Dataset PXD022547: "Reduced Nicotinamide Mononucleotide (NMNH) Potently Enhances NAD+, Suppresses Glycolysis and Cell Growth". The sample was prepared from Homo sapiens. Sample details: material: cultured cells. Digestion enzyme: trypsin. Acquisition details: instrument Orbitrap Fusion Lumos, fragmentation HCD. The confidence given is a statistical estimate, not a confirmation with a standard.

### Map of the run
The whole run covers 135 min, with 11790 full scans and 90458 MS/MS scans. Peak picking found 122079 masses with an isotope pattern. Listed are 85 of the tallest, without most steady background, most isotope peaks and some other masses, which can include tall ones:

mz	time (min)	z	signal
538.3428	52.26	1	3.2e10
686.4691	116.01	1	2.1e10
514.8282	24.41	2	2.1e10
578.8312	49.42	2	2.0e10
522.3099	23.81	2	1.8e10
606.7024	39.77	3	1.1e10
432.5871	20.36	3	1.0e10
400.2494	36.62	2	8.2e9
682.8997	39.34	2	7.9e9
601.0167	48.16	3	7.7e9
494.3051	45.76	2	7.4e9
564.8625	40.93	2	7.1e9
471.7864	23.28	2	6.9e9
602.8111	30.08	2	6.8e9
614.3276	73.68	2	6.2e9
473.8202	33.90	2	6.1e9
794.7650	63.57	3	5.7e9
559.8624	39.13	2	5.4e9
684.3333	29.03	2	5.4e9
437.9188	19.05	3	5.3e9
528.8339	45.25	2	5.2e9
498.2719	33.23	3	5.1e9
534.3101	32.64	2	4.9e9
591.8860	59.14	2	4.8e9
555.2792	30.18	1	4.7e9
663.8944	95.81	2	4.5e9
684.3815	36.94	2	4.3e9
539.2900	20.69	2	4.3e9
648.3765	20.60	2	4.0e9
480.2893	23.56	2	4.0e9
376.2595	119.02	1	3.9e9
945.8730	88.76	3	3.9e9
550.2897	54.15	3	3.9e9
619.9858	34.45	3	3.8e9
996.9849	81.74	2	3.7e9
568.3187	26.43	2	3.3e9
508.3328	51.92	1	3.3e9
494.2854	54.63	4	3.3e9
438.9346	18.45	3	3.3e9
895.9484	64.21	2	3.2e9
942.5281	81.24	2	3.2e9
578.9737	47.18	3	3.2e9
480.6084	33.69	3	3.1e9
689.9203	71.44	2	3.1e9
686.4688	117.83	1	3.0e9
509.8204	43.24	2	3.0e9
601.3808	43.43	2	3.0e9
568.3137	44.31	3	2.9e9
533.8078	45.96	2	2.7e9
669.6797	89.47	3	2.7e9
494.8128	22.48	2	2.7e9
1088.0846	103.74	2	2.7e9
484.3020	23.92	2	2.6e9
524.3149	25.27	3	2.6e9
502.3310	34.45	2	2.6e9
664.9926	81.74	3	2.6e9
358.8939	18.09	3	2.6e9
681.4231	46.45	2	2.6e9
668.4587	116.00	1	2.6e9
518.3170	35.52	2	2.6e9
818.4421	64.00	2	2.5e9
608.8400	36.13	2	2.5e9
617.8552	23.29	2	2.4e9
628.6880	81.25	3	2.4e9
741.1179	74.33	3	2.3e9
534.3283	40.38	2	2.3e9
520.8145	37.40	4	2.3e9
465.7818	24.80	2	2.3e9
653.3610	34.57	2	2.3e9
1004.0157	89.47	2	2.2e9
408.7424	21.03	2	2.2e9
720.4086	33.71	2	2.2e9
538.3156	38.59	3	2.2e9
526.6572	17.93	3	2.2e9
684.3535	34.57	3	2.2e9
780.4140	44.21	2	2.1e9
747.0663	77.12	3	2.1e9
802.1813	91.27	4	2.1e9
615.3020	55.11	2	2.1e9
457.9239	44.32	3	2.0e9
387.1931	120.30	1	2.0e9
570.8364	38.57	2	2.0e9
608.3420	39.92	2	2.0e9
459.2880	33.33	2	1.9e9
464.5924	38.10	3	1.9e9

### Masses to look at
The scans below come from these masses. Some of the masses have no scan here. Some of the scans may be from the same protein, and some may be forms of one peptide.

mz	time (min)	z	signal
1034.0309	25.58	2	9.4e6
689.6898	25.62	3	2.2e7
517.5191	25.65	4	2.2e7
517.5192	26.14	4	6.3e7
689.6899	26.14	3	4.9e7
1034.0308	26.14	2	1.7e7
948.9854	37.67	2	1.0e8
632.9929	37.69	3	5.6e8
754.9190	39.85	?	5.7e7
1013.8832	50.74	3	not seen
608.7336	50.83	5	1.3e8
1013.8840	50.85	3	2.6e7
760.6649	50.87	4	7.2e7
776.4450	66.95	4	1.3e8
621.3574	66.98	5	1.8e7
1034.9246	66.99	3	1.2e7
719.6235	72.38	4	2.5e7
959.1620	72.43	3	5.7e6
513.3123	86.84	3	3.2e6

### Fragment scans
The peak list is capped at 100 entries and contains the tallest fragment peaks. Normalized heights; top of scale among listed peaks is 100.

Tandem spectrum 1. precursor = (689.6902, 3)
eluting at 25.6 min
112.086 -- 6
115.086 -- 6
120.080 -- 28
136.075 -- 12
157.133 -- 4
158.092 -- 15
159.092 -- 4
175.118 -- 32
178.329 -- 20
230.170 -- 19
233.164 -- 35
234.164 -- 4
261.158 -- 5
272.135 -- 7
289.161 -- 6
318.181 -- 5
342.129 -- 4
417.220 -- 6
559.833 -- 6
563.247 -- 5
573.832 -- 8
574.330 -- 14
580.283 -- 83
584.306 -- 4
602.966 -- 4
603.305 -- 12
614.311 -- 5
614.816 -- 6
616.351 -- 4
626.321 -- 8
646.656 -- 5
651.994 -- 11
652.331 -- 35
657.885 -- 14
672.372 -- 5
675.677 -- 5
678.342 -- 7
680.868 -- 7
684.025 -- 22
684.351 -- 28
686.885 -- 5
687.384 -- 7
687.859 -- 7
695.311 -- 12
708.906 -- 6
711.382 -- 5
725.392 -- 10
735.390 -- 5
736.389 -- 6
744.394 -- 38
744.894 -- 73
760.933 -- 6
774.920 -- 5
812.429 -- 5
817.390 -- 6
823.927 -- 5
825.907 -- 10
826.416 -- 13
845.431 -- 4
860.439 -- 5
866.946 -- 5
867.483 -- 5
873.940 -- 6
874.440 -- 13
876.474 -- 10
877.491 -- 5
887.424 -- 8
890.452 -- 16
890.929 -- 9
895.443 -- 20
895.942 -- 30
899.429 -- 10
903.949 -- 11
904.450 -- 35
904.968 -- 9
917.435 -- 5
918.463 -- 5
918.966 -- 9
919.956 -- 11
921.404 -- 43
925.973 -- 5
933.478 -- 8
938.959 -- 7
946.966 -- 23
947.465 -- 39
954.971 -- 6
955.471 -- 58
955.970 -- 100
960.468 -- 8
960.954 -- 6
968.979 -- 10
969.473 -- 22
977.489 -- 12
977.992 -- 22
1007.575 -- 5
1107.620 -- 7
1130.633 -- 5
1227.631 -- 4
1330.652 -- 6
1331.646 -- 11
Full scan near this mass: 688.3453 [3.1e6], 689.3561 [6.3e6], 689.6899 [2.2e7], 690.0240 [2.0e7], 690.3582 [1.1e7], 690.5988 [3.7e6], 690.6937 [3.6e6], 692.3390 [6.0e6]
Fragment annotation: 112.09 = immonium R-NH3, 120.08 = immonium F, 136.08 = immonium Y, 158.09 = y1-NH3, 175.12 = y1, 230.17 = cleaved tag, 233.16 = a2, 261.16 = b2, 272.14 = y3-NH3, 289.16 = y3, 318.18 = b3, 342.13 = internal-PED, 417.22 = y4, 573.83 = b8++, 580.28 = y5, 651.99 = y15+++, 686.89 = b10++, 687.38 = b10++ M+1, 695.31 = y6, 735.39 = b11-H2O++, 744.39 = b11++, 895.44 = y14-NH3++, 895.94 = y14-NH3++ M+1, 903.95 = y14++, 918.46 = b14++, 918.97 = b14++ M+1, 921.40 = y8, 946.97 = b15++, 947.47 = b15++ M+1, 968.98 = y15-NH3++, 969.47 = y15-NH3++ M+1, 977.49 = y15++, 977.99 = y15++ M+1
Candidates:
1. IFGSNK(tmt)NRPEDYQGGR [99%]
From: Protein disulfide-isomerase A6 (PDIA6, Q15084)

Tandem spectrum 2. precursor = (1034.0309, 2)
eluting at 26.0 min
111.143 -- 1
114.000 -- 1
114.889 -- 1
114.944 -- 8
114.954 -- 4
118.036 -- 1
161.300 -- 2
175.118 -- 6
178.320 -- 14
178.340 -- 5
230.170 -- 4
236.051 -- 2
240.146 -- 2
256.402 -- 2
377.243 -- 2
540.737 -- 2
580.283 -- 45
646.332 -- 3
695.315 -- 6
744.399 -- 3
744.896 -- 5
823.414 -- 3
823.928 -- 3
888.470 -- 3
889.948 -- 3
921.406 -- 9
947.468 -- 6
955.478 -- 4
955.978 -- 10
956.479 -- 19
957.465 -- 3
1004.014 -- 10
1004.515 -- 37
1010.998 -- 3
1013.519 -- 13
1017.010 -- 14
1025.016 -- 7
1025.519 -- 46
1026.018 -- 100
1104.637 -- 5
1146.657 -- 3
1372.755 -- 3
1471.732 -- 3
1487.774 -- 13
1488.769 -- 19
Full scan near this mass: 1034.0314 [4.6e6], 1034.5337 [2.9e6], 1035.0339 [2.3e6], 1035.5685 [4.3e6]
Same neutral mass as scan 1, in a different charge state and at about the same time. The peaks in common include scan 1's b11++, y1, y5, y6 and y8.
Fragment annotation: 175.12 = y1, 230.17 = cleaved tag, 580.28 = y5, 695.32 = y6, 744.40 = b11++, 823.41 = y12-NH3++, 889.95 = b13++, 921.41 = y8, 1025.02 = parent-H2O++, 1025.52 = parent-NH3++, 1026.02 = parent-NH3++ M+1, 1146.66 = b8, 1372.76 = b10, 1487.77 = b11, 1488.77 = b11 M+1
Candidates:
1. IFGSNK(tmt)NRPEDYQGGR [80%]
From: Protein disulfide-isomerase A6 (PDIA6, Q15084), if the peptide is right

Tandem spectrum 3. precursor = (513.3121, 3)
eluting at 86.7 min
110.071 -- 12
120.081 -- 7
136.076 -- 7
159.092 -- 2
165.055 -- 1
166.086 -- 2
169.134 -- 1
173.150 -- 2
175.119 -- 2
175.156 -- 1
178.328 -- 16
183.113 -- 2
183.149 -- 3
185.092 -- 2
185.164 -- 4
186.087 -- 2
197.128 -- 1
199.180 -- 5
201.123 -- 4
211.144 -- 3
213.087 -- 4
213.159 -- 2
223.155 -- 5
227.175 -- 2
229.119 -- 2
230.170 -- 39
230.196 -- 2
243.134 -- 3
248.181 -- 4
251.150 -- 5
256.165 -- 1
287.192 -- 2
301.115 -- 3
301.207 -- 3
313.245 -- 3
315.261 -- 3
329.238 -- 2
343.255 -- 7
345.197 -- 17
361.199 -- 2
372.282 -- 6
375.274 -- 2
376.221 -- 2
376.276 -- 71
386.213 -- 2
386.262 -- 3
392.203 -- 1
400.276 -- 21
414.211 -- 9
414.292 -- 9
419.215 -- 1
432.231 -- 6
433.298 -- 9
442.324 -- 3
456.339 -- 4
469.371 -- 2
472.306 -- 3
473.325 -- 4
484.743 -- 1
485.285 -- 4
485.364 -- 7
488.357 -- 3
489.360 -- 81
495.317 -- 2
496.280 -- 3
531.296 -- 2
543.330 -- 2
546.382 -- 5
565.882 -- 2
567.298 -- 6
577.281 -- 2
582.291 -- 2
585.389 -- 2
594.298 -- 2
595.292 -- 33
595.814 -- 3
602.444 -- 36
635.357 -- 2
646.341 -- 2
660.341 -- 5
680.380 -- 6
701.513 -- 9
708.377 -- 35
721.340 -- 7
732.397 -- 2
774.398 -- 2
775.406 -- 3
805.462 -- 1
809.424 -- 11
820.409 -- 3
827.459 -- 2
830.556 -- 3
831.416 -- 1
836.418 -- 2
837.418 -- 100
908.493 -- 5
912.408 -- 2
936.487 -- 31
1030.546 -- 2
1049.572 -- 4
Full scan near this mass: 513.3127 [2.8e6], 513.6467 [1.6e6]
Fragment annotation: 136.08 = immonium Y, 185.16 = internal-VL-CO, 199.18 = internal-LL-CO, 201.12 = internal-EV-CO, 213.16 = internal-VL, 227.18 = internal-LL, 229.12 = internal-EV, 230.17 = cleaved tag, 243.13 = internal-LE, 345.20 = b1, 376.28 = y1, 432.23 = b2, 489.36 = y2, 567.30 = a3, 577.28 = b3-H2O, 595.29 = b3, 602.44 = y3, 680.38 = a4, 701.51 = y4, 708.38 = b4, 809.42 = a5, 830.56 = y5, 837.42 = b5, 908.49 = a6, 936.49 = b6, 1049.57 = b7
Candidates:
1. (tmt)-N(deam)SYLEVLLK(tmt) [99%]
From: Protein disulfide-isomerase A6 (PDIA6, Q15084)

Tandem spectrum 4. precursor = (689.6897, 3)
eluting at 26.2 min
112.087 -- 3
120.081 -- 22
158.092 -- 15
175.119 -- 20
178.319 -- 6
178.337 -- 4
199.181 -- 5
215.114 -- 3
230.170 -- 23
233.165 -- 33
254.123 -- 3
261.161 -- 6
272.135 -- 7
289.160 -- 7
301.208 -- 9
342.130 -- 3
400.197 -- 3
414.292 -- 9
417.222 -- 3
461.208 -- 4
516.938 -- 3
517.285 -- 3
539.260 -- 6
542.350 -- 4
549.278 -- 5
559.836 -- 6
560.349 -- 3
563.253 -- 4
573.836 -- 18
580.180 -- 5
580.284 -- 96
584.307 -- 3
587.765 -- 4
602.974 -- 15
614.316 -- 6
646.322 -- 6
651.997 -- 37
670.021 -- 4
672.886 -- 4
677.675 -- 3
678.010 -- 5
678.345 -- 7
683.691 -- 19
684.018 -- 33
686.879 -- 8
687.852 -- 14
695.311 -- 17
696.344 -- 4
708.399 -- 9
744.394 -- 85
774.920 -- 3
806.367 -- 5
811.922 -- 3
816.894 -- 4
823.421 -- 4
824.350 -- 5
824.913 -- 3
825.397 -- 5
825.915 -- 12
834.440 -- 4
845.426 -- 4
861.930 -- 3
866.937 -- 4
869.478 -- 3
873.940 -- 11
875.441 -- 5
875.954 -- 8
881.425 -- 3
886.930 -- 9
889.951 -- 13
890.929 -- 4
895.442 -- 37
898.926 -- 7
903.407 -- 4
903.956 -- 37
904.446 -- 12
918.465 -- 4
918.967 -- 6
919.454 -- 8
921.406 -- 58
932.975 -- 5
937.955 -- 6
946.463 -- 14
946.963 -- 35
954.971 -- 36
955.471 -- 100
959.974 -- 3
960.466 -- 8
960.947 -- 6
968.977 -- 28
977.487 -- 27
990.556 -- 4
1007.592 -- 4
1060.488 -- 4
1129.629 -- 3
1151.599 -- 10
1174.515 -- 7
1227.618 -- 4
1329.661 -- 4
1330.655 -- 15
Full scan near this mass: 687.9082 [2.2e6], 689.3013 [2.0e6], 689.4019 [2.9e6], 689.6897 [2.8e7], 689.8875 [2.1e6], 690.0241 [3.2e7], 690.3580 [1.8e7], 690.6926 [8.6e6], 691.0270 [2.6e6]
The same precursor as scan 1. Shared peaks include that scan's y3, y4, y5, y6, y8, y14++, y15++ and y15+++.
Fragment annotation: 112.09 = immonium R-NH3, 120.08 = immonium F, 158.09 = y1-NH3, 175.12 = y1, 215.11 = y2-NH3, 230.17 = cleaved tag, 233.17 = a2, 261.16 = b2, 272.14 = y3-NH3, 289.16 = y3, 342.13 = internal-PED, 400.20 = y4-NH3, 417.22 = y4, 461.21 = y8++, 539.26 = y9++, 563.25 = y5-NH3, 573.84 = b8++, 580.28 = y5, 587.77 = y10-NH3++, 602.97 = y14+++, 652.00 = y15+++, 683.69 = parent-H2O+++, 684.02 = parent-NH3+++, 686.88 = b10++, 695.31 = y6, 744.39 = b11++, 774.92 = y11++, 823.42 = y12-NH3++, 824.35 = y7, 825.92 = b12++, 866.94 = y13-NH3++, 875.44 = y13++, 881.43 = b13-NH3++, 889.95 = b13++, 895.44 = y14-NH3++, 903.41 = y8-H2O, 903.96 = y14++, 918.47 = b14++, 918.97 = b14++ M+1, 921.41 = y8, 937.96 = b15-H2O++, 946.96 = b15++, 968.98 = y15-NH3++, 977.49 = y15++, 990.56 = b7, 1060.49 = y9-NH3, 1129.63 = b8-NH3, 1174.52 = y10-NH3
Candidates:
1. IFGSNK(tmt)NRPEDYQGGR [99%]
From: Protein disulfide-isomerase A6 (PDIA6, Q15084)

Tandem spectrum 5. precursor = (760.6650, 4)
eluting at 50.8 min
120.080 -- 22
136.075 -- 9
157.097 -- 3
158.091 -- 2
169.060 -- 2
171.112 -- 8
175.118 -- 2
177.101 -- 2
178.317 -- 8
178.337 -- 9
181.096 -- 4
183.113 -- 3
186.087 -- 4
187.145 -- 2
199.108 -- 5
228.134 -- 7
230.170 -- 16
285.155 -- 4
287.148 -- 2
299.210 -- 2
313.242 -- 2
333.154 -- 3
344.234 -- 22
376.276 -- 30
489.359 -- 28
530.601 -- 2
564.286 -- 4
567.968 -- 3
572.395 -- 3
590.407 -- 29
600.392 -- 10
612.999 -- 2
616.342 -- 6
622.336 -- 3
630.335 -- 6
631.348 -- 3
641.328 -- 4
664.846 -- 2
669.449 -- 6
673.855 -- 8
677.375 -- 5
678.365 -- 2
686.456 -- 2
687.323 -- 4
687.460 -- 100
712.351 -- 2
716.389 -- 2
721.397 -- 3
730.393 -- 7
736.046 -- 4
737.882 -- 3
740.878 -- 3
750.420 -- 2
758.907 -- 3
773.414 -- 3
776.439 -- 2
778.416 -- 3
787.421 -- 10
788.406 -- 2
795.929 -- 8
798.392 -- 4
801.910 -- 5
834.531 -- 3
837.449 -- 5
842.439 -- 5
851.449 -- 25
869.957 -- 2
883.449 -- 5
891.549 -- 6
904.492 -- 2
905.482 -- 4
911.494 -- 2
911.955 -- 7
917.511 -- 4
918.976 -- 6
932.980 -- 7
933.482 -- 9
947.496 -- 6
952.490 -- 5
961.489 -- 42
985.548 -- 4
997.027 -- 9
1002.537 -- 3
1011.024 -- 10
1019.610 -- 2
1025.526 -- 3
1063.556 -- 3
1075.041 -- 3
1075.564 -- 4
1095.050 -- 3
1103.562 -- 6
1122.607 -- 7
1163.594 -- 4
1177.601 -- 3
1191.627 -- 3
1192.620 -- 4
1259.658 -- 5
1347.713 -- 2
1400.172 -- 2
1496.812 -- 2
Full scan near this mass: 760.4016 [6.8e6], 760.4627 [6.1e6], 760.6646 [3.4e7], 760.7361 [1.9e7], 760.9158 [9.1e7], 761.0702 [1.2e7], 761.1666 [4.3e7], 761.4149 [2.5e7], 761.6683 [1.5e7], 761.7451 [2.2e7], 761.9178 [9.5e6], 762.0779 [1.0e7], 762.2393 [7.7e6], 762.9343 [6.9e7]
Fragment annotation: 120.08 = immonium F, 136.08 = immonium Y, 157.10 = b2, 158.09 = internal-GQ-CO, 171.11 = internal-AV, 181.10 = internal-PT-H2O, 186.09 = internal-GQ, 199.11 = internal-PT, 228.13 = b3, 230.17 = cleaved tag, 285.16 = internal-GVQ, 333.15 = internal-QGF, 344.23 = y4++, 376.28 = y1, 489.36 = y2, 567.97 = b15+++, 572.40 = y3-H2O, 590.41 = y3, 630.34 = b10++, 641.33 = b17+++, 664.85 = b11-H2O++, 669.45 = y4-H2O, 673.86 = b11++, 687.46 = y4, 721.40 = b12-H2O++, 730.39 = b12++, 736.05 = b20+++, 758.91 = b13++, 778.42 = b14-H2O++, 787.42 = b14++, 834.53 = y5, 842.44 = b15-H2O++, 851.45 = b15++, 891.55 = y6, 932.98 = b16++, 933.48 = b16++ M+1, 952.49 = b17-H2O++, 961.49 = b17++, 985.55 = b8, 1011.02 = b18++, 1019.61 = y7, 1095.05 = b20-NH3++, 1103.56 = b20++, 1122.61 = b9, 1259.66 = b10
Candidates:
1. VGAVDADK(tmt)HHSLGGQYGVQGFPTIK(tmt) [99%]
From: Protein disulfide-isomerase A6 (PDIA6, Q15084)

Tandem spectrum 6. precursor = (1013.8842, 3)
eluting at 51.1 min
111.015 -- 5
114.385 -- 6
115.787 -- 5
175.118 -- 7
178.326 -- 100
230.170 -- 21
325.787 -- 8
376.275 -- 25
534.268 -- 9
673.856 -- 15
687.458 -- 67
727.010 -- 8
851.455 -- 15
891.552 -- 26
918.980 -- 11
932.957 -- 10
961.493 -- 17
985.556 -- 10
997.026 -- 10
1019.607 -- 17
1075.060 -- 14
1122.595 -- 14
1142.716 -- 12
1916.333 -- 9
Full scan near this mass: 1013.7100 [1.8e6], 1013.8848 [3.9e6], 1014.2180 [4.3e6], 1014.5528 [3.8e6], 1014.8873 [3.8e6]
The same neutral mass as scan 5, in a different charge state and at about the same time. Recurring here: scan 5's b9, b11++, b15++, b17++, y1, y4, y6 and y7.
Fragment annotation: 230.17 = cleaved tag, 376.28 = y1, 673.86 = b11++, 687.46 = y4, 851.46 = b15++, 891.55 = y6, 961.49 = b17++, 985.56 = b8, 1019.61 = y7, 1075.06 = b19++, 1122.60 = b9
Candidates:
1. VGAVDADK(tmt)HHSLGGQYGVQGFPTIK(tmt) [90%]
From: Protein disulfide-isomerase A6 (PDIA6, Q15084)

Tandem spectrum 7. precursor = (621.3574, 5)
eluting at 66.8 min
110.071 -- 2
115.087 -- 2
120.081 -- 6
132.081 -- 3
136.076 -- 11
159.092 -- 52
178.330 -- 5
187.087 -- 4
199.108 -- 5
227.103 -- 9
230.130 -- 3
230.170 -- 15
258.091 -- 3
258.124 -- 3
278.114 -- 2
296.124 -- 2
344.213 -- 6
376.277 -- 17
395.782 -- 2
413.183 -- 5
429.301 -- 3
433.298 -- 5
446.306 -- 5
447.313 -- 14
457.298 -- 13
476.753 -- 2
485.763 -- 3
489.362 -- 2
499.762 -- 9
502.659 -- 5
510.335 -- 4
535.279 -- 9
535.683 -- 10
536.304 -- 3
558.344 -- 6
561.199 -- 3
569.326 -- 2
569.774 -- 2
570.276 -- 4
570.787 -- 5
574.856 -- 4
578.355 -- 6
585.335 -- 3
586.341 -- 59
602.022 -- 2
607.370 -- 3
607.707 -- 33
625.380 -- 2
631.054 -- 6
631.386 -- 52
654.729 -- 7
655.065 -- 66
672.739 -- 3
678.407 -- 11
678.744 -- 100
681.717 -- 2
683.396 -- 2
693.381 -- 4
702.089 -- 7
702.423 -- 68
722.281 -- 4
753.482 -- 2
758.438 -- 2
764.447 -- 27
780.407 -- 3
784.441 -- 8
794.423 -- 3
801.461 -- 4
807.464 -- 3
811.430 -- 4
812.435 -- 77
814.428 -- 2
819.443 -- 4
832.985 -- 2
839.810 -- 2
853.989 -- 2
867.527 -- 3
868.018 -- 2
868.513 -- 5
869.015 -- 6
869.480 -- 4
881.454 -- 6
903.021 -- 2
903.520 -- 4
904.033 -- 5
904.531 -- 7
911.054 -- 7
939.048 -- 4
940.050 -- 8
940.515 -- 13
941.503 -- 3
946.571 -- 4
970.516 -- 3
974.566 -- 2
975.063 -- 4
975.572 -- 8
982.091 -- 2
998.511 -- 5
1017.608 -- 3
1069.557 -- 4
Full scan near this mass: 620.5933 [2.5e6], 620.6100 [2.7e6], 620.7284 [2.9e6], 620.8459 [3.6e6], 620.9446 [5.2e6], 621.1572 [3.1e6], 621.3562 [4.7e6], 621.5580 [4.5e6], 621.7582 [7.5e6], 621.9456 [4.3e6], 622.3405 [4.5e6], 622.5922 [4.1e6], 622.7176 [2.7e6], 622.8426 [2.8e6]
Fragment annotation: 159.09 = immonium W, 199.11 = internal-EP-CO, 227.10 = internal-EP, 230.13 = internal-WA-CO, 230.17 = cleaved tag, 258.12 = internal-WA, 344.21 = b1, 376.28 = y1, 395.78 = y3++, 413.18 = internal-PEW, 429.30 = a2, 433.30 = y2, 446.31 = y4++, 457.30 = b2, 502.66 = y7+++, 510.34 = y5++, 535.68 = y8+++, 558.34 = a3, 574.86 = y6++, 586.34 = b3, 607.71 = y10+++, 631.39 = y11+++, 655.07 = y12+++, 678.74 = y13+++, 683.40 = b4, 702.42 = y14+++, 753.48 = y7++, 764.45 = y15+++, 784.44 = a5, 794.42 = b5-H2O, 807.46 = y16+++, 812.44 = b5, 839.81 = y17+++, 911.05 = y10++, 946.57 = y11++, 970.52 = a6, 982.09 = y12++, 998.51 = b6, 1017.61 = y13++, 1069.56 = b7
Candidates:
1. (tmt)-NLEPEWAAAASEVK(tmt)EQTK(tmt)GK(tmt) [99%]
From: Protein disulfide-isomerase A6 (PDIA6, Q15084)

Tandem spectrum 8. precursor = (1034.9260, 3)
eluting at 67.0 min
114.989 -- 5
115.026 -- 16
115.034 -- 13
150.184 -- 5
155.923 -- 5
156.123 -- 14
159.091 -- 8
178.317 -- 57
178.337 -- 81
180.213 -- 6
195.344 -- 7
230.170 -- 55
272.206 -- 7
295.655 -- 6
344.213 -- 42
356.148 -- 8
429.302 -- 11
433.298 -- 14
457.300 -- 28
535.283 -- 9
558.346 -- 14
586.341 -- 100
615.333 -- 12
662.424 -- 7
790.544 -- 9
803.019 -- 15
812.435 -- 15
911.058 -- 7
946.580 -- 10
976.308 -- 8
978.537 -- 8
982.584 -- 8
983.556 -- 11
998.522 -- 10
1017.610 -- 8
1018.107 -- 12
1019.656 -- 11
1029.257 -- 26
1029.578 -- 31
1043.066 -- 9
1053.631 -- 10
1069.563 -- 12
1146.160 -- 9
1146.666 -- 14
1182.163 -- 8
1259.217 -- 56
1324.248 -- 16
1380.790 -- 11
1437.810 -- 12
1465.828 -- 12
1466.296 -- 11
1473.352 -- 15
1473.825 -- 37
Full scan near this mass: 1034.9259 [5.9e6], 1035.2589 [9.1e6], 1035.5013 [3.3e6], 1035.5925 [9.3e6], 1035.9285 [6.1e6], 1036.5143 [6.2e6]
The same neutral mass as scan 7, in a different charge state and at about the same time. Shared peaks include scan 7's b3, b5, b6, b7, y2, y10++, y11++ and y13++.
Fragment annotation: 159.09 = immonium W, 230.17 = cleaved tag, 344.21 = b1, 356.15 = internal-EPE, 429.30 = a2, 433.30 = y2, 457.30 = b2, 558.35 = a3, 586.34 = b3, 790.54 = y3, 803.02 = y8++, 812.44 = b5, 911.06 = y10++, 946.58 = y11++, 998.52 = b6, 1017.61 = y13++, 1018.11 = y13++ M+1, 1019.66 = y5, 1029.26 = parent-NH3+++, 1069.56 = b7, 1146.16 = y15++, 1146.67 = y15++ M+1, 1259.22 = y17++
Candidates:
1. (tmt)-NLEPEWAAAASEVK(tmt)EQTK(tmt)GK(tmt) [99%]
From: Protein disulfide-isomerase A6 (PDIA6, Q15084)

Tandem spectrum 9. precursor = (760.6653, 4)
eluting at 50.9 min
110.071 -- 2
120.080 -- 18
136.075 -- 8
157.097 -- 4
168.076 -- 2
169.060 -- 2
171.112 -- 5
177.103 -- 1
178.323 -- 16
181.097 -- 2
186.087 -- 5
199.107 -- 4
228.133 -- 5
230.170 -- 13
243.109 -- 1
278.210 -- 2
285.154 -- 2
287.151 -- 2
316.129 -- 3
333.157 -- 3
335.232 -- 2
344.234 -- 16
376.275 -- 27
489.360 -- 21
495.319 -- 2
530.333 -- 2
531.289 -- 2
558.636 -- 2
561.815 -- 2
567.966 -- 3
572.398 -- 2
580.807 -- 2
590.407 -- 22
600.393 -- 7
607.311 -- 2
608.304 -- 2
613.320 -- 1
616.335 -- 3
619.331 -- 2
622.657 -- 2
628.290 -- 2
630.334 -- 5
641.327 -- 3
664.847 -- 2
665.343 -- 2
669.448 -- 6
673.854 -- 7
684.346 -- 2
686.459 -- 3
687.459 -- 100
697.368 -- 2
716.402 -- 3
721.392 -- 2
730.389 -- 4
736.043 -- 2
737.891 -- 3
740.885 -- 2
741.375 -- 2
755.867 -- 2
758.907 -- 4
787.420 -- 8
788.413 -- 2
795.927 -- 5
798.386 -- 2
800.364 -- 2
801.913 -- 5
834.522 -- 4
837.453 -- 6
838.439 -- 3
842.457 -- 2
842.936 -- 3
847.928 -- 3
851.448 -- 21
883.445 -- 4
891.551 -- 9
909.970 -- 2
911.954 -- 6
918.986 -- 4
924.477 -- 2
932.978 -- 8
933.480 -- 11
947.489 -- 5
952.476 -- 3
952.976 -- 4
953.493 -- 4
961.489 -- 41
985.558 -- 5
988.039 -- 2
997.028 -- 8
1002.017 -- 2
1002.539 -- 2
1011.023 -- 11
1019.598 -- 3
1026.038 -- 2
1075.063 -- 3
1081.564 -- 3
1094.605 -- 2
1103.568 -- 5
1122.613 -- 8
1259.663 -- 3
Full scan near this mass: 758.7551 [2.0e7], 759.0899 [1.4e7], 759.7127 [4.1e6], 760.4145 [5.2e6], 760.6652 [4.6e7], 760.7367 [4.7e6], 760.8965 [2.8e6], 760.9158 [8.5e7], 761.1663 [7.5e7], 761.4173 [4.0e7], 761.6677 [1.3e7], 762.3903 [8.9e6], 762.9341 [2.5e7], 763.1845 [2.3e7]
Same precursor as scan 5 and at about the same time. Recurring here: that scan's y1, y2, y3, y4, y4++, y5, y6 and y7.
Fragment annotation: 110.07 = immonium H, 120.08 = immonium F, 136.08 = immonium Y, 157.10 = b2, 171.11 = internal-AV, 181.10 = internal-PT-H2O, 186.09 = internal-GQ, 199.11 = internal-PT, 228.13 = b3, 230.17 = cleaved tag, 243.11 = internal-GGQ, 285.15 = internal-GVQ, 333.16 = internal-QGF, 335.23 = y4-H2O++, 344.23 = y4++, 376.28 = y1, 489.36 = y2, 561.82 = b9++, 567.97 = b15+++, 572.40 = y3-H2O, 590.41 = y3, 628.29 = b7, 630.33 = b10++, 641.33 = b17+++, 664.85 = b11-H2O++, 665.34 = b11-NH3++, 669.45 = y4-H2O, 673.85 = b11++, 687.46 = y4, 721.39 = b12-H2O++, 730.39 = b12++, 736.04 = b20+++, 758.91 = b13++, 787.42 = b14++, 834.52 = y5, 842.94 = b15-NH3++, 851.45 = b15++, 891.55 = y6, 924.48 = b16-NH3++, 932.98 = b16++, 933.48 = b16++ M+1, 952.48 = b17-H2O++, 952.98 = b17-NH3++, 961.49 = b17++, 985.56 = b8, 1002.02 = b18-H2O++, 1011.02 = b18++, 1019.60 = y7, 1075.06 = b19++, 1103.57 = b20++, 1122.61 = b9, 1259.66 = b10
Candidates:
1. VGAVDADK(tmt)HHSLGGQYGVQGFPTIK(tmt) [99%]
From: Protein disulfide-isomerase A6 (PDIA6, Q15084)

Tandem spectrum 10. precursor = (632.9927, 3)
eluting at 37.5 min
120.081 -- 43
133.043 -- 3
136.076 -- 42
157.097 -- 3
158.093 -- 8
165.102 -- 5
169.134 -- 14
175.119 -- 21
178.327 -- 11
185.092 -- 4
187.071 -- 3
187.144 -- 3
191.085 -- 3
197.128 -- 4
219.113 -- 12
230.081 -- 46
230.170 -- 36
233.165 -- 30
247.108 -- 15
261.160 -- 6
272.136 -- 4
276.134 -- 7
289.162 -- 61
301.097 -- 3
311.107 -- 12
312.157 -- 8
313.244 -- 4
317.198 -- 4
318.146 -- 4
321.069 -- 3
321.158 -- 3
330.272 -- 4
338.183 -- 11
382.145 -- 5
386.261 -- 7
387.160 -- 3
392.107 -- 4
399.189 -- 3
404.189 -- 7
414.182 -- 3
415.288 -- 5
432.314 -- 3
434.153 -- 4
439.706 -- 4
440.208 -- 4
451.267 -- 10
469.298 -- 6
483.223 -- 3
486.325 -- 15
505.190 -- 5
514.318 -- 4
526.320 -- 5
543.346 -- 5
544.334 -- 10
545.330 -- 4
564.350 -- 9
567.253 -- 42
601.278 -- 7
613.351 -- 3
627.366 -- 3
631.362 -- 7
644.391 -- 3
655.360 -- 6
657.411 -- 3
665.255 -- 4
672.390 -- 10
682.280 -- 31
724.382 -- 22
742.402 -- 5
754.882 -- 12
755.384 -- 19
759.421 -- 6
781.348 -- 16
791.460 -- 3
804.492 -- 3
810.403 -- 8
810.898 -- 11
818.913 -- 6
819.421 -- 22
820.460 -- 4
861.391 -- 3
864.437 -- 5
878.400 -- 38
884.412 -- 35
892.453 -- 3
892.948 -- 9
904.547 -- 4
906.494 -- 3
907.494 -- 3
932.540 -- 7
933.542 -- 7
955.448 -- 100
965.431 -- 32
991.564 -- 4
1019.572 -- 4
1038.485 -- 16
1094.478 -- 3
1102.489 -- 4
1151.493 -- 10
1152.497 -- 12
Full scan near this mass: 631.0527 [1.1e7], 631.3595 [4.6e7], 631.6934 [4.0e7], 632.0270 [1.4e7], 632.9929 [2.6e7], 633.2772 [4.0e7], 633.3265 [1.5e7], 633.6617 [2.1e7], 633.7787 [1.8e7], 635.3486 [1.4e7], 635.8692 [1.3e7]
Fragment annotation: 120.08 = immonium F, 136.08 = immonium Y, 158.09 = y1-NH3, 175.12 = y1, 230.17 = cleaved tag, 233.17 = a2, 261.16 = b2, 272.14 = y3-NH3, 289.16 = y3, 312.16 = internal-PVD, 387.16 = y4-NH3, 399.19 = internal-SPVD, 404.19 = y4, 439.71 = y8++, 440.21 = y8++ M+1, 483.22 = y9++, 526.32 = internal-K(tmt)GE-H2O, 543.35 = internal-QK(tmt)G, 544.33 = internal-K(tmt)GE, 567.25 = y5, 631.36 = internal-K(tmt)GES, 665.26 = y6-NH3, 672.39 = internal-QK(tmt)GE, 682.28 = y6, 754.88 = y12++, 755.38 = y12++ M+1, 781.35 = y7, 810.40 = y13-NH3++, 810.90 = y13-NH3++ M+1, 818.91 = y13++, 878.40 = y8, 892.45 = y14++, 904.55 = a6, 932.54 = b6, 933.54 = b6 M+1, 965.43 = y9, 1019.57 = b7, 1094.48 = y10, 1151.49 = y11, 1152.50 = y11 M+1
Candidates:
1. IFQK(tmt)GESPVDYDGGR [99%]
From: Protein disulfide-isomerase A6 (PDIA6, Q15084)

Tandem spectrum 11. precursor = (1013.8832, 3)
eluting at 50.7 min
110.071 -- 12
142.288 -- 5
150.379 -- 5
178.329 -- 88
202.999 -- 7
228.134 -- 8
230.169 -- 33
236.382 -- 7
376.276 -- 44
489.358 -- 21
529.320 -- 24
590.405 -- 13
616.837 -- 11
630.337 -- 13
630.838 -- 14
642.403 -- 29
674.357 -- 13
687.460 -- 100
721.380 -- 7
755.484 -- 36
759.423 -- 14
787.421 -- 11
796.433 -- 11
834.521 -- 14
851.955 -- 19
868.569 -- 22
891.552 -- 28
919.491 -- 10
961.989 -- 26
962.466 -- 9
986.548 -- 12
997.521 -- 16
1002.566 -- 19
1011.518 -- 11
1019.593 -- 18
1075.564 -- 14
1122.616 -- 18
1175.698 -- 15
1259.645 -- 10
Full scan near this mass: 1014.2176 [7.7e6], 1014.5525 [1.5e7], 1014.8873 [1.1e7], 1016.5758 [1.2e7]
The same precursor as scan 6 and at about the same time. Shared peaks include that scan's b9, y1, y4, y6 and y7.
Fragment annotation: 110.07 = immonium H, 228.13 = b3, 230.17 = cleaved tag, 376.28 = y1, 489.36 = y2, 590.41 = y3, 630.34 = b10++, 630.84 = b10++ M+1, 687.46 = y4, 721.38 = b12-H2O++, 787.42 = b14++, 834.52 = y5, 891.55 = y6, 1002.57 = y7-NH3, 1019.59 = y7, 1122.62 = b9, 1175.70 = y9
Candidates:
1. VGAVDADK(tmt)HHSLGGQYGVQGFPTIK(tmt) [99%]
From: Protein disulfide-isomerase A6 (PDIA6, Q15084)

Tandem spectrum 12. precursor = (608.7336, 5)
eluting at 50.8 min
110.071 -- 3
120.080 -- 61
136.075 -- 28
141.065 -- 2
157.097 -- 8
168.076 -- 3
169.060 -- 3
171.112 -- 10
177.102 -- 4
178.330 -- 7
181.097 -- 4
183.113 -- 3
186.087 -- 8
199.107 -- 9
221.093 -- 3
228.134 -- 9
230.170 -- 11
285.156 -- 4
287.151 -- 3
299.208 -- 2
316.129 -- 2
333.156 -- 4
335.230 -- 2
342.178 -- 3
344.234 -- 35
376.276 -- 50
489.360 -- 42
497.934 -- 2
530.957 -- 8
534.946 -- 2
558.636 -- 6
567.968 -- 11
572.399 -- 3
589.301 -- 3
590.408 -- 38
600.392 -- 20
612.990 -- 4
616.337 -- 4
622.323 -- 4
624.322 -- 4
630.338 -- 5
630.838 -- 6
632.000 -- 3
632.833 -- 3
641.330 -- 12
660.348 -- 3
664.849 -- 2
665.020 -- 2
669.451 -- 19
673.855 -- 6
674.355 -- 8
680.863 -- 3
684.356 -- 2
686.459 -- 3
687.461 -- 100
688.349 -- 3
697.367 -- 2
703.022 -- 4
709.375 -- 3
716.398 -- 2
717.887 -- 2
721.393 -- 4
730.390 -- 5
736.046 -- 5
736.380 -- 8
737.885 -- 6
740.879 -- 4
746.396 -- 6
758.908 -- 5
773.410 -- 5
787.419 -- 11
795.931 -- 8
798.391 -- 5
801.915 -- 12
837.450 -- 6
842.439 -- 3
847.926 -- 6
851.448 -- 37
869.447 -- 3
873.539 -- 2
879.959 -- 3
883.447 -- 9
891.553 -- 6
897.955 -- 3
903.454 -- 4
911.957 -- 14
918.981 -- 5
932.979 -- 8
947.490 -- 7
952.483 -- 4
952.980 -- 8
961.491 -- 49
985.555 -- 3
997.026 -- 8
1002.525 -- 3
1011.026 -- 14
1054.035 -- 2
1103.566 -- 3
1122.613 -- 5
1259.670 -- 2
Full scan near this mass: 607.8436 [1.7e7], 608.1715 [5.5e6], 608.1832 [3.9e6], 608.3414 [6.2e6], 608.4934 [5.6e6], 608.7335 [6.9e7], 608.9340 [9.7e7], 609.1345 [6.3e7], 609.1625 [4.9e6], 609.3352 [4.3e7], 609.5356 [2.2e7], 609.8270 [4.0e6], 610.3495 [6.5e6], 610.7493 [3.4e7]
The same neutral mass as scan 9, at another charge and at about the same time. Shared peaks include scan 9's b20++, b20+++, y1, y2, y3, y4, y4++ and y6.
Fragment annotation: 110.07 = immonium H, 120.08 = immonium F, 136.08 = immonium Y, 157.10 = b2, 171.11 = internal-AV, 181.10 = internal-PT-H2O, 186.09 = internal-GQ, 199.11 = internal-PT, 221.09 = internal-YG, 228.13 = b3, 230.17 = cleaved tag, 285.16 = internal-GVQ, 333.16 = internal-QGF, 335.23 = y4-H2O++, 342.18 = internal-GVQG, 344.23 = y4++, 376.28 = y1, 489.36 = y2, 567.97 = b15+++, 572.40 = y3-H2O, 590.41 = y3, 622.32 = b16+++, 630.34 = b10++, 630.84 = b10++ M+1, 641.33 = b17+++, 664.85 = b11-H2O++, 669.45 = y4-H2O, 673.86 = b11++, 674.36 = b18+++, 687.46 = y4, 721.39 = b12-H2O++, 736.05 = b20+++, 736.38 = b20+++ M+1, 758.91 = b13++, 787.42 = b14++, 842.44 = b15-H2O++, 851.45 = b15++, 873.54 = y6-H2O, 891.55 = y6, 932.98 = b16++, 952.48 = b17-H2O++, 952.98 = b17-NH3++, 961.49 = b17++, 985.56 = b8, 1011.03 = b18++, 1103.57 = b20++, 1122.61 = b9, 1259.67 = b10
Candidates:
1. VGAVDADK(tmt)HHSLGGQYGVQGFPTIK(tmt) [99%]
From: Protein disulfide-isomerase A6 (PDIA6, Q15084)

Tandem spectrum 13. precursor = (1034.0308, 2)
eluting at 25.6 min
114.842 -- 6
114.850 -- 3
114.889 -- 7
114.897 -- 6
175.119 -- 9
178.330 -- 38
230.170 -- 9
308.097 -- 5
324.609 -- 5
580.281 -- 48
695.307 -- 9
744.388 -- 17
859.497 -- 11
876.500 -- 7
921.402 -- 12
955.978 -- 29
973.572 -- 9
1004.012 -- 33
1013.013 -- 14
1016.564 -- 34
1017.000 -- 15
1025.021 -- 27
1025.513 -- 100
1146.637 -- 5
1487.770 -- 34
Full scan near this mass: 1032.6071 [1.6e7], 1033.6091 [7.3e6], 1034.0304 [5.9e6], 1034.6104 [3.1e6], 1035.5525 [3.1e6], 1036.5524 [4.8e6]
The same neutral mass as scan 4, at another charge. The peaks in common include that scan's b11++, y1, y5, y6 and y8.
Fragment annotation: 175.12 = y1, 230.17 = cleaved tag, 580.28 = y5, 695.31 = y6, 744.39 = b11++, 876.50 = b6, 921.40 = y8, 1025.02 = parent-H2O++, 1025.51 = parent-NH3++, 1146.64 = b8, 1487.77 = b11
Candidates:
1. IFGSNK(tmt)NRPEDYQGGR [90%]
From: Protein disulfide-isomerase A6 (PDIA6, Q15084)

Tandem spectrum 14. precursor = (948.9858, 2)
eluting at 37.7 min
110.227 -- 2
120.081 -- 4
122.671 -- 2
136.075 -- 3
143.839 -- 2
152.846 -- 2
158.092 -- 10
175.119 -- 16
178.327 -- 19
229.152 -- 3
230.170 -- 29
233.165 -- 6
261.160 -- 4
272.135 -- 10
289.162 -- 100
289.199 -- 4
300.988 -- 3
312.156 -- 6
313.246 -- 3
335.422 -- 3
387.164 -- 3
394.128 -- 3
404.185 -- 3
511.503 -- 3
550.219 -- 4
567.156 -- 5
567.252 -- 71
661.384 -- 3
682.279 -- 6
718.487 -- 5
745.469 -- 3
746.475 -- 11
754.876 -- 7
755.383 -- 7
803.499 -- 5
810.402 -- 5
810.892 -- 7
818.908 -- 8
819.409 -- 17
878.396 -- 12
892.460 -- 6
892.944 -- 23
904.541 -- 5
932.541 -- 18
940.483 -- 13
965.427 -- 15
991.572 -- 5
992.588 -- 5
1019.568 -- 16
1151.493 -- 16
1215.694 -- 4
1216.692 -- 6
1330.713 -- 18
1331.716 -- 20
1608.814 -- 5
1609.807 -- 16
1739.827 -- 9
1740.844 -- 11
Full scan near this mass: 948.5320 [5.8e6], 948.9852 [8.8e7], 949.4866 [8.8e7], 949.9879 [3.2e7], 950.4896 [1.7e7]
The same neutral mass as scan 10, in a different charge state and at about the same time. Shared peaks include scan 10's y4, y5, y6, y8, y9, y11, y12++ and y13++.
Fragment annotation: 120.08 = immonium F, 136.08 = immonium Y, 158.09 = y1-NH3, 175.12 = y1, 230.17 = cleaved tag, 233.17 = a2, 261.16 = b2, 272.14 = y3-NH3, 289.16 = y3, 312.16 = internal-PVD, 387.16 = y4-NH3, 404.19 = y4, 550.22 = y5-NH3, 567.25 = y5, 682.28 = y6, 746.48 = b4, 754.88 = y12++, 755.38 = y12++ M+1, 803.50 = b5, 810.40 = y13-NH3++, 818.91 = y13++, 878.40 = y8, 904.54 = a6, 932.54 = b6, 940.48 = parent-NH3++, 965.43 = y9, 991.57 = a7, 1019.57 = b7, 1151.49 = y11, 1215.69 = b9, 1216.69 = b9 M+1, 1330.71 = b10, 1331.72 = b10 M+1, 1608.81 = b12
Candidates:
1. IFQK(tmt)GESPVDYDGGR [99%]
From: Protein disulfide-isomerase A6 (PDIA6, Q15084)

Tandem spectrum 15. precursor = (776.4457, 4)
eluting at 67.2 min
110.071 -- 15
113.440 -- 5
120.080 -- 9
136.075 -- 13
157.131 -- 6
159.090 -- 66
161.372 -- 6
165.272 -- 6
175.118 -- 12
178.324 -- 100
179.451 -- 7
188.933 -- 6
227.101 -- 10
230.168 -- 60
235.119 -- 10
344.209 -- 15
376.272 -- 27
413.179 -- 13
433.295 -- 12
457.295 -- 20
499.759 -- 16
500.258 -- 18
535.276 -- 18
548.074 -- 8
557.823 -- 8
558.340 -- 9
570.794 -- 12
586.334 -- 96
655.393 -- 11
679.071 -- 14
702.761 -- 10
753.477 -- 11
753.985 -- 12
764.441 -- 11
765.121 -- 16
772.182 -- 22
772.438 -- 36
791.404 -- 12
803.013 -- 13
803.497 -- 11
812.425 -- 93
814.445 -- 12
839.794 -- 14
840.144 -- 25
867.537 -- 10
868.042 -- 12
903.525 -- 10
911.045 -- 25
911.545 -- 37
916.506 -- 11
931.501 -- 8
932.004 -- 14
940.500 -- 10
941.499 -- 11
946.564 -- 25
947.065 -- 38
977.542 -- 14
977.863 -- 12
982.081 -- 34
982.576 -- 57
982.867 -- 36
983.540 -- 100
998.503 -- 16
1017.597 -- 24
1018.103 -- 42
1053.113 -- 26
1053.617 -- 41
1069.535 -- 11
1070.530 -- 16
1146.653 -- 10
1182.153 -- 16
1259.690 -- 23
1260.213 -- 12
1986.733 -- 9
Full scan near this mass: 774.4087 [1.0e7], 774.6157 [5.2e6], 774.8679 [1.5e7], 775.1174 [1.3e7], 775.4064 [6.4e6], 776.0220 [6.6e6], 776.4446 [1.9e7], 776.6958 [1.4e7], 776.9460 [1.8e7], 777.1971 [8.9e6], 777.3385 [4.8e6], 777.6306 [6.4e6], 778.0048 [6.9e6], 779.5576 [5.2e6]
The same neutral mass as scan 8, in a different charge state and at about the same time. The peaks in common include that scan's b3, b5, b6, y2, y8++, y10++, y11++ and y13++.
Fragment annotation: 159.09 = immonium W, 230.17 = cleaved tag, 344.21 = b1, 376.27 = y1, 413.18 = internal-PEW, 433.30 = y2, 457.30 = b2, 558.34 = a3, 586.33 = b3, 753.48 = y7++, 753.99 = y7++ M+1, 764.44 = y15+++, 772.18 = parent-NH3++++, 772.44 = parent-NH3++++ M+1, 803.01 = y8++, 812.43 = b5, 867.54 = y9++, 868.04 = y9++ M+1, 911.05 = y10++, 911.55 = y10++ M+1, 946.56 = y11++, 947.07 = y11++ M+1, 982.08 = y12++, 982.58 = y12++ M+1, 998.50 = b6, 1017.60 = y13++, 1018.10 = y13++ M+1, 1053.11 = y14++, 1053.62 = y14++ M+1, 1069.54 = b7
Candidates:
1. (tmt)-NLEPEWAAAASEVK(tmt)EQTK(tmt)GK(tmt) [99%]
From: Protein disulfide-isomerase A6 (PDIA6, Q15084)

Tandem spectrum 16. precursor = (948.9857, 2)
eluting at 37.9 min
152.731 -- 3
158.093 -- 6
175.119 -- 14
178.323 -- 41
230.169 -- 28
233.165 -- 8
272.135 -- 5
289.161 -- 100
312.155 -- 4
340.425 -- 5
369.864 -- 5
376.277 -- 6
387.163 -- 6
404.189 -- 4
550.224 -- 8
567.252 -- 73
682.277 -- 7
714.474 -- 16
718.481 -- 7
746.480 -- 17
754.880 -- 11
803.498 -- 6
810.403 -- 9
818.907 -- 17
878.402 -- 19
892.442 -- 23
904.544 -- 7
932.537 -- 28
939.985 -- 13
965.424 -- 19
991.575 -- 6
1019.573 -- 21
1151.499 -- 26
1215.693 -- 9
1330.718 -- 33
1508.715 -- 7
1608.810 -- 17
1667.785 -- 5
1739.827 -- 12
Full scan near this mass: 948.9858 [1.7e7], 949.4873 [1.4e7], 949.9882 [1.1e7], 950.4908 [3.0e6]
The same precursor as scan 14 and at about the same time. Shared peaks include scan 14's y4, y5, y6, y8, y9, y11, y12++ and y13++.
Fragment annotation: 158.09 = y1-NH3, 175.12 = y1, 230.17 = cleaved tag, 233.17 = a2, 272.14 = y3-NH3, 289.16 = y3, 312.16 = internal-PVD, 387.16 = y4-NH3, 404.19 = y4, 550.22 = y5-NH3, 567.25 = y5, 682.28 = y6, 718.48 = a4, 746.48 = b4, 754.88 = y12++, 803.50 = b5, 810.40 = y13-NH3++, 818.91 = y13++, 878.40 = y8, 892.44 = y14++, 904.54 = a6, 932.54 = b6, 939.99 = parent-H2O++, 965.42 = y9, 991.58 = a7, 1019.57 = b7, 1151.50 = y11, 1215.69 = b9, 1330.72 = b10, 1608.81 = b12
Candidates:
1. IFQK(tmt)GESPVDYDGGR [99%]
From: Protein disulfide-isomerase A6 (PDIA6, Q15084)

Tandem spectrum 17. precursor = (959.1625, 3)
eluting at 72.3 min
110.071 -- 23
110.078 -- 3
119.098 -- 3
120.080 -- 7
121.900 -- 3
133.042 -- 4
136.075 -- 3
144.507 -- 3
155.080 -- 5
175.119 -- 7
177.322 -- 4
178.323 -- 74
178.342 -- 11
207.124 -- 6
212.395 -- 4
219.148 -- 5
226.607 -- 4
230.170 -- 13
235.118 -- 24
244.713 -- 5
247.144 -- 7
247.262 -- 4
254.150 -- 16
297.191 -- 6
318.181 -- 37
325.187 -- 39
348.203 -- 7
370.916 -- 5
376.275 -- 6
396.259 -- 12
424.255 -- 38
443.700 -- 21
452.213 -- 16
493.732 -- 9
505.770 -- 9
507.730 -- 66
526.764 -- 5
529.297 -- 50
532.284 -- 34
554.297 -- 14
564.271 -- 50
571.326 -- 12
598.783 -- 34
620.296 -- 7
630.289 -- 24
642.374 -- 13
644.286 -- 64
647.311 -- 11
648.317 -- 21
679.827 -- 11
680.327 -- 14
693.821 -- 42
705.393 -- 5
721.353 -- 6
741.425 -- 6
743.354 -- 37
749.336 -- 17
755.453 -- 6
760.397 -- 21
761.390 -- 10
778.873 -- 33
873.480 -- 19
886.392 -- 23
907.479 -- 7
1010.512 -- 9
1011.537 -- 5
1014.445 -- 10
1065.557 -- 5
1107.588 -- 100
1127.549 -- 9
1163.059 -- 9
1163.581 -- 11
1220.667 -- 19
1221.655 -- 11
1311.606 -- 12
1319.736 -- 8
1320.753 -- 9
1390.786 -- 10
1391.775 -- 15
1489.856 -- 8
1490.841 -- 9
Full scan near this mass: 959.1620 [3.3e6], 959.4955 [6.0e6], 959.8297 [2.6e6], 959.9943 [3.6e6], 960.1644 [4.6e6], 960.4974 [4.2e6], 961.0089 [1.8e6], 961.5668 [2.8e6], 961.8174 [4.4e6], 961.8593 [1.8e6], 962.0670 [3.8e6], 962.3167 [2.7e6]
Fragment annotation: 110.07 = immonium H, 133.04 = immonium C(cam), 175.12 = y1, 207.12 = internal-PH-CO, 230.17 = cleaved tag, 235.12 = internal-PH, 348.20 = internal-LPH, 443.70 = b5++, 505.77 = y10++, 507.73 = b6++, 532.28 = y6, 554.30 = y11++, 564.27 = b7++, 620.30 = b3, 630.29 = y7-NH3, 644.29 = b8++, 647.31 = y7, 693.82 = b9++, 743.35 = b10++, 749.34 = b4, 760.40 = y8, 778.87 = b11++, 873.48 = y9, 886.39 = b5, 1014.45 = b6, 1107.59 = y11, 1127.55 = b7, 1163.58 = b18-H2O++, 1220.67 = y12, 1319.74 = y13, 1390.79 = y14, 1489.86 = y15
Candidates:
1. (tmt)-TC(cam)EEHQLC(cam)VVAVLPHILDTGAAGR [99%]
From: Protein disulfide-isomerase A6 (PDIA6, Q15084)

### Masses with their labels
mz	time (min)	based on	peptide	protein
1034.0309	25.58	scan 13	IFGSNK(tmt)NRPEDYQGGR	PDIA6
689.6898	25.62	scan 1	IFGSNK(tmt)NRPEDYQGGR	PDIA6
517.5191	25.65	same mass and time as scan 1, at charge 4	IFGSNK(tmt)NRPEDYQGGR	PDIA6
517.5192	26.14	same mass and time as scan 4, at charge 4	IFGSNK(tmt)NRPEDYQGGR	PDIA6
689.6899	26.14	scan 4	IFGSNK(tmt)NRPEDYQGGR	PDIA6
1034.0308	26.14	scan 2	IFGSNK(tmt)NRPEDYQGGR (uncertain)	PDIA6, if the peptide is right
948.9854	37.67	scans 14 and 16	IFQK(tmt)GESPVDYDGGR	PDIA6
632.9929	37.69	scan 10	IFQK(tmt)GESPVDYDGGR	PDIA6
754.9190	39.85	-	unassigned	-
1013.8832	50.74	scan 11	VGAVDADK(tmt)HHSLGGQYGVQGFPTIK(tmt)	PDIA6
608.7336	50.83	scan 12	VGAVDADK(tmt)HHSLGGQYGVQGFPTIK(tmt)	PDIA6
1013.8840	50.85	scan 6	VGAVDADK(tmt)HHSLGGQYGVQGFPTIK(tmt)	PDIA6
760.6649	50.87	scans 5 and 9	VGAVDADK(tmt)HHSLGGQYGVQGFPTIK(tmt)	PDIA6
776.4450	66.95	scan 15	(tmt)-NLEPEWAAAASEVK(tmt)EQTK(tmt)GK(tmt)	PDIA6
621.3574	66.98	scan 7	(tmt)-NLEPEWAAAASEVK(tmt)EQTK(tmt)GK(tmt)	PDIA6
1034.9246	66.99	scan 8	(tmt)-NLEPEWAAAASEVK(tmt)EQTK(tmt)GK(tmt)	PDIA6
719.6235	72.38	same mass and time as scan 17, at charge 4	(tmt)-TC(cam)EEHQLC(cam)VVAVLPHILDTGAAGR	PDIA6
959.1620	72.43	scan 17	(tmt)-TC(cam)EEHQLC(cam)VVAVLPHILDTGAAGR	PDIA6
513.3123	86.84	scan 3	(tmt)-N(deam)SYLEVLLK(tmt)	PDIA6

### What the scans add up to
- Scans 1, 3, 4, 5, 6, 7, 8, 9, 10, 11, 12, 13, 14, 15, 16 and 17: 6 peptides of Protein disulfide-isomerase A6 (PDIA6, Q15084). These scans cover residues 78-118, 195-214, 242-256 and 290-322 of its 440 residues. Scan 2 may belong here too.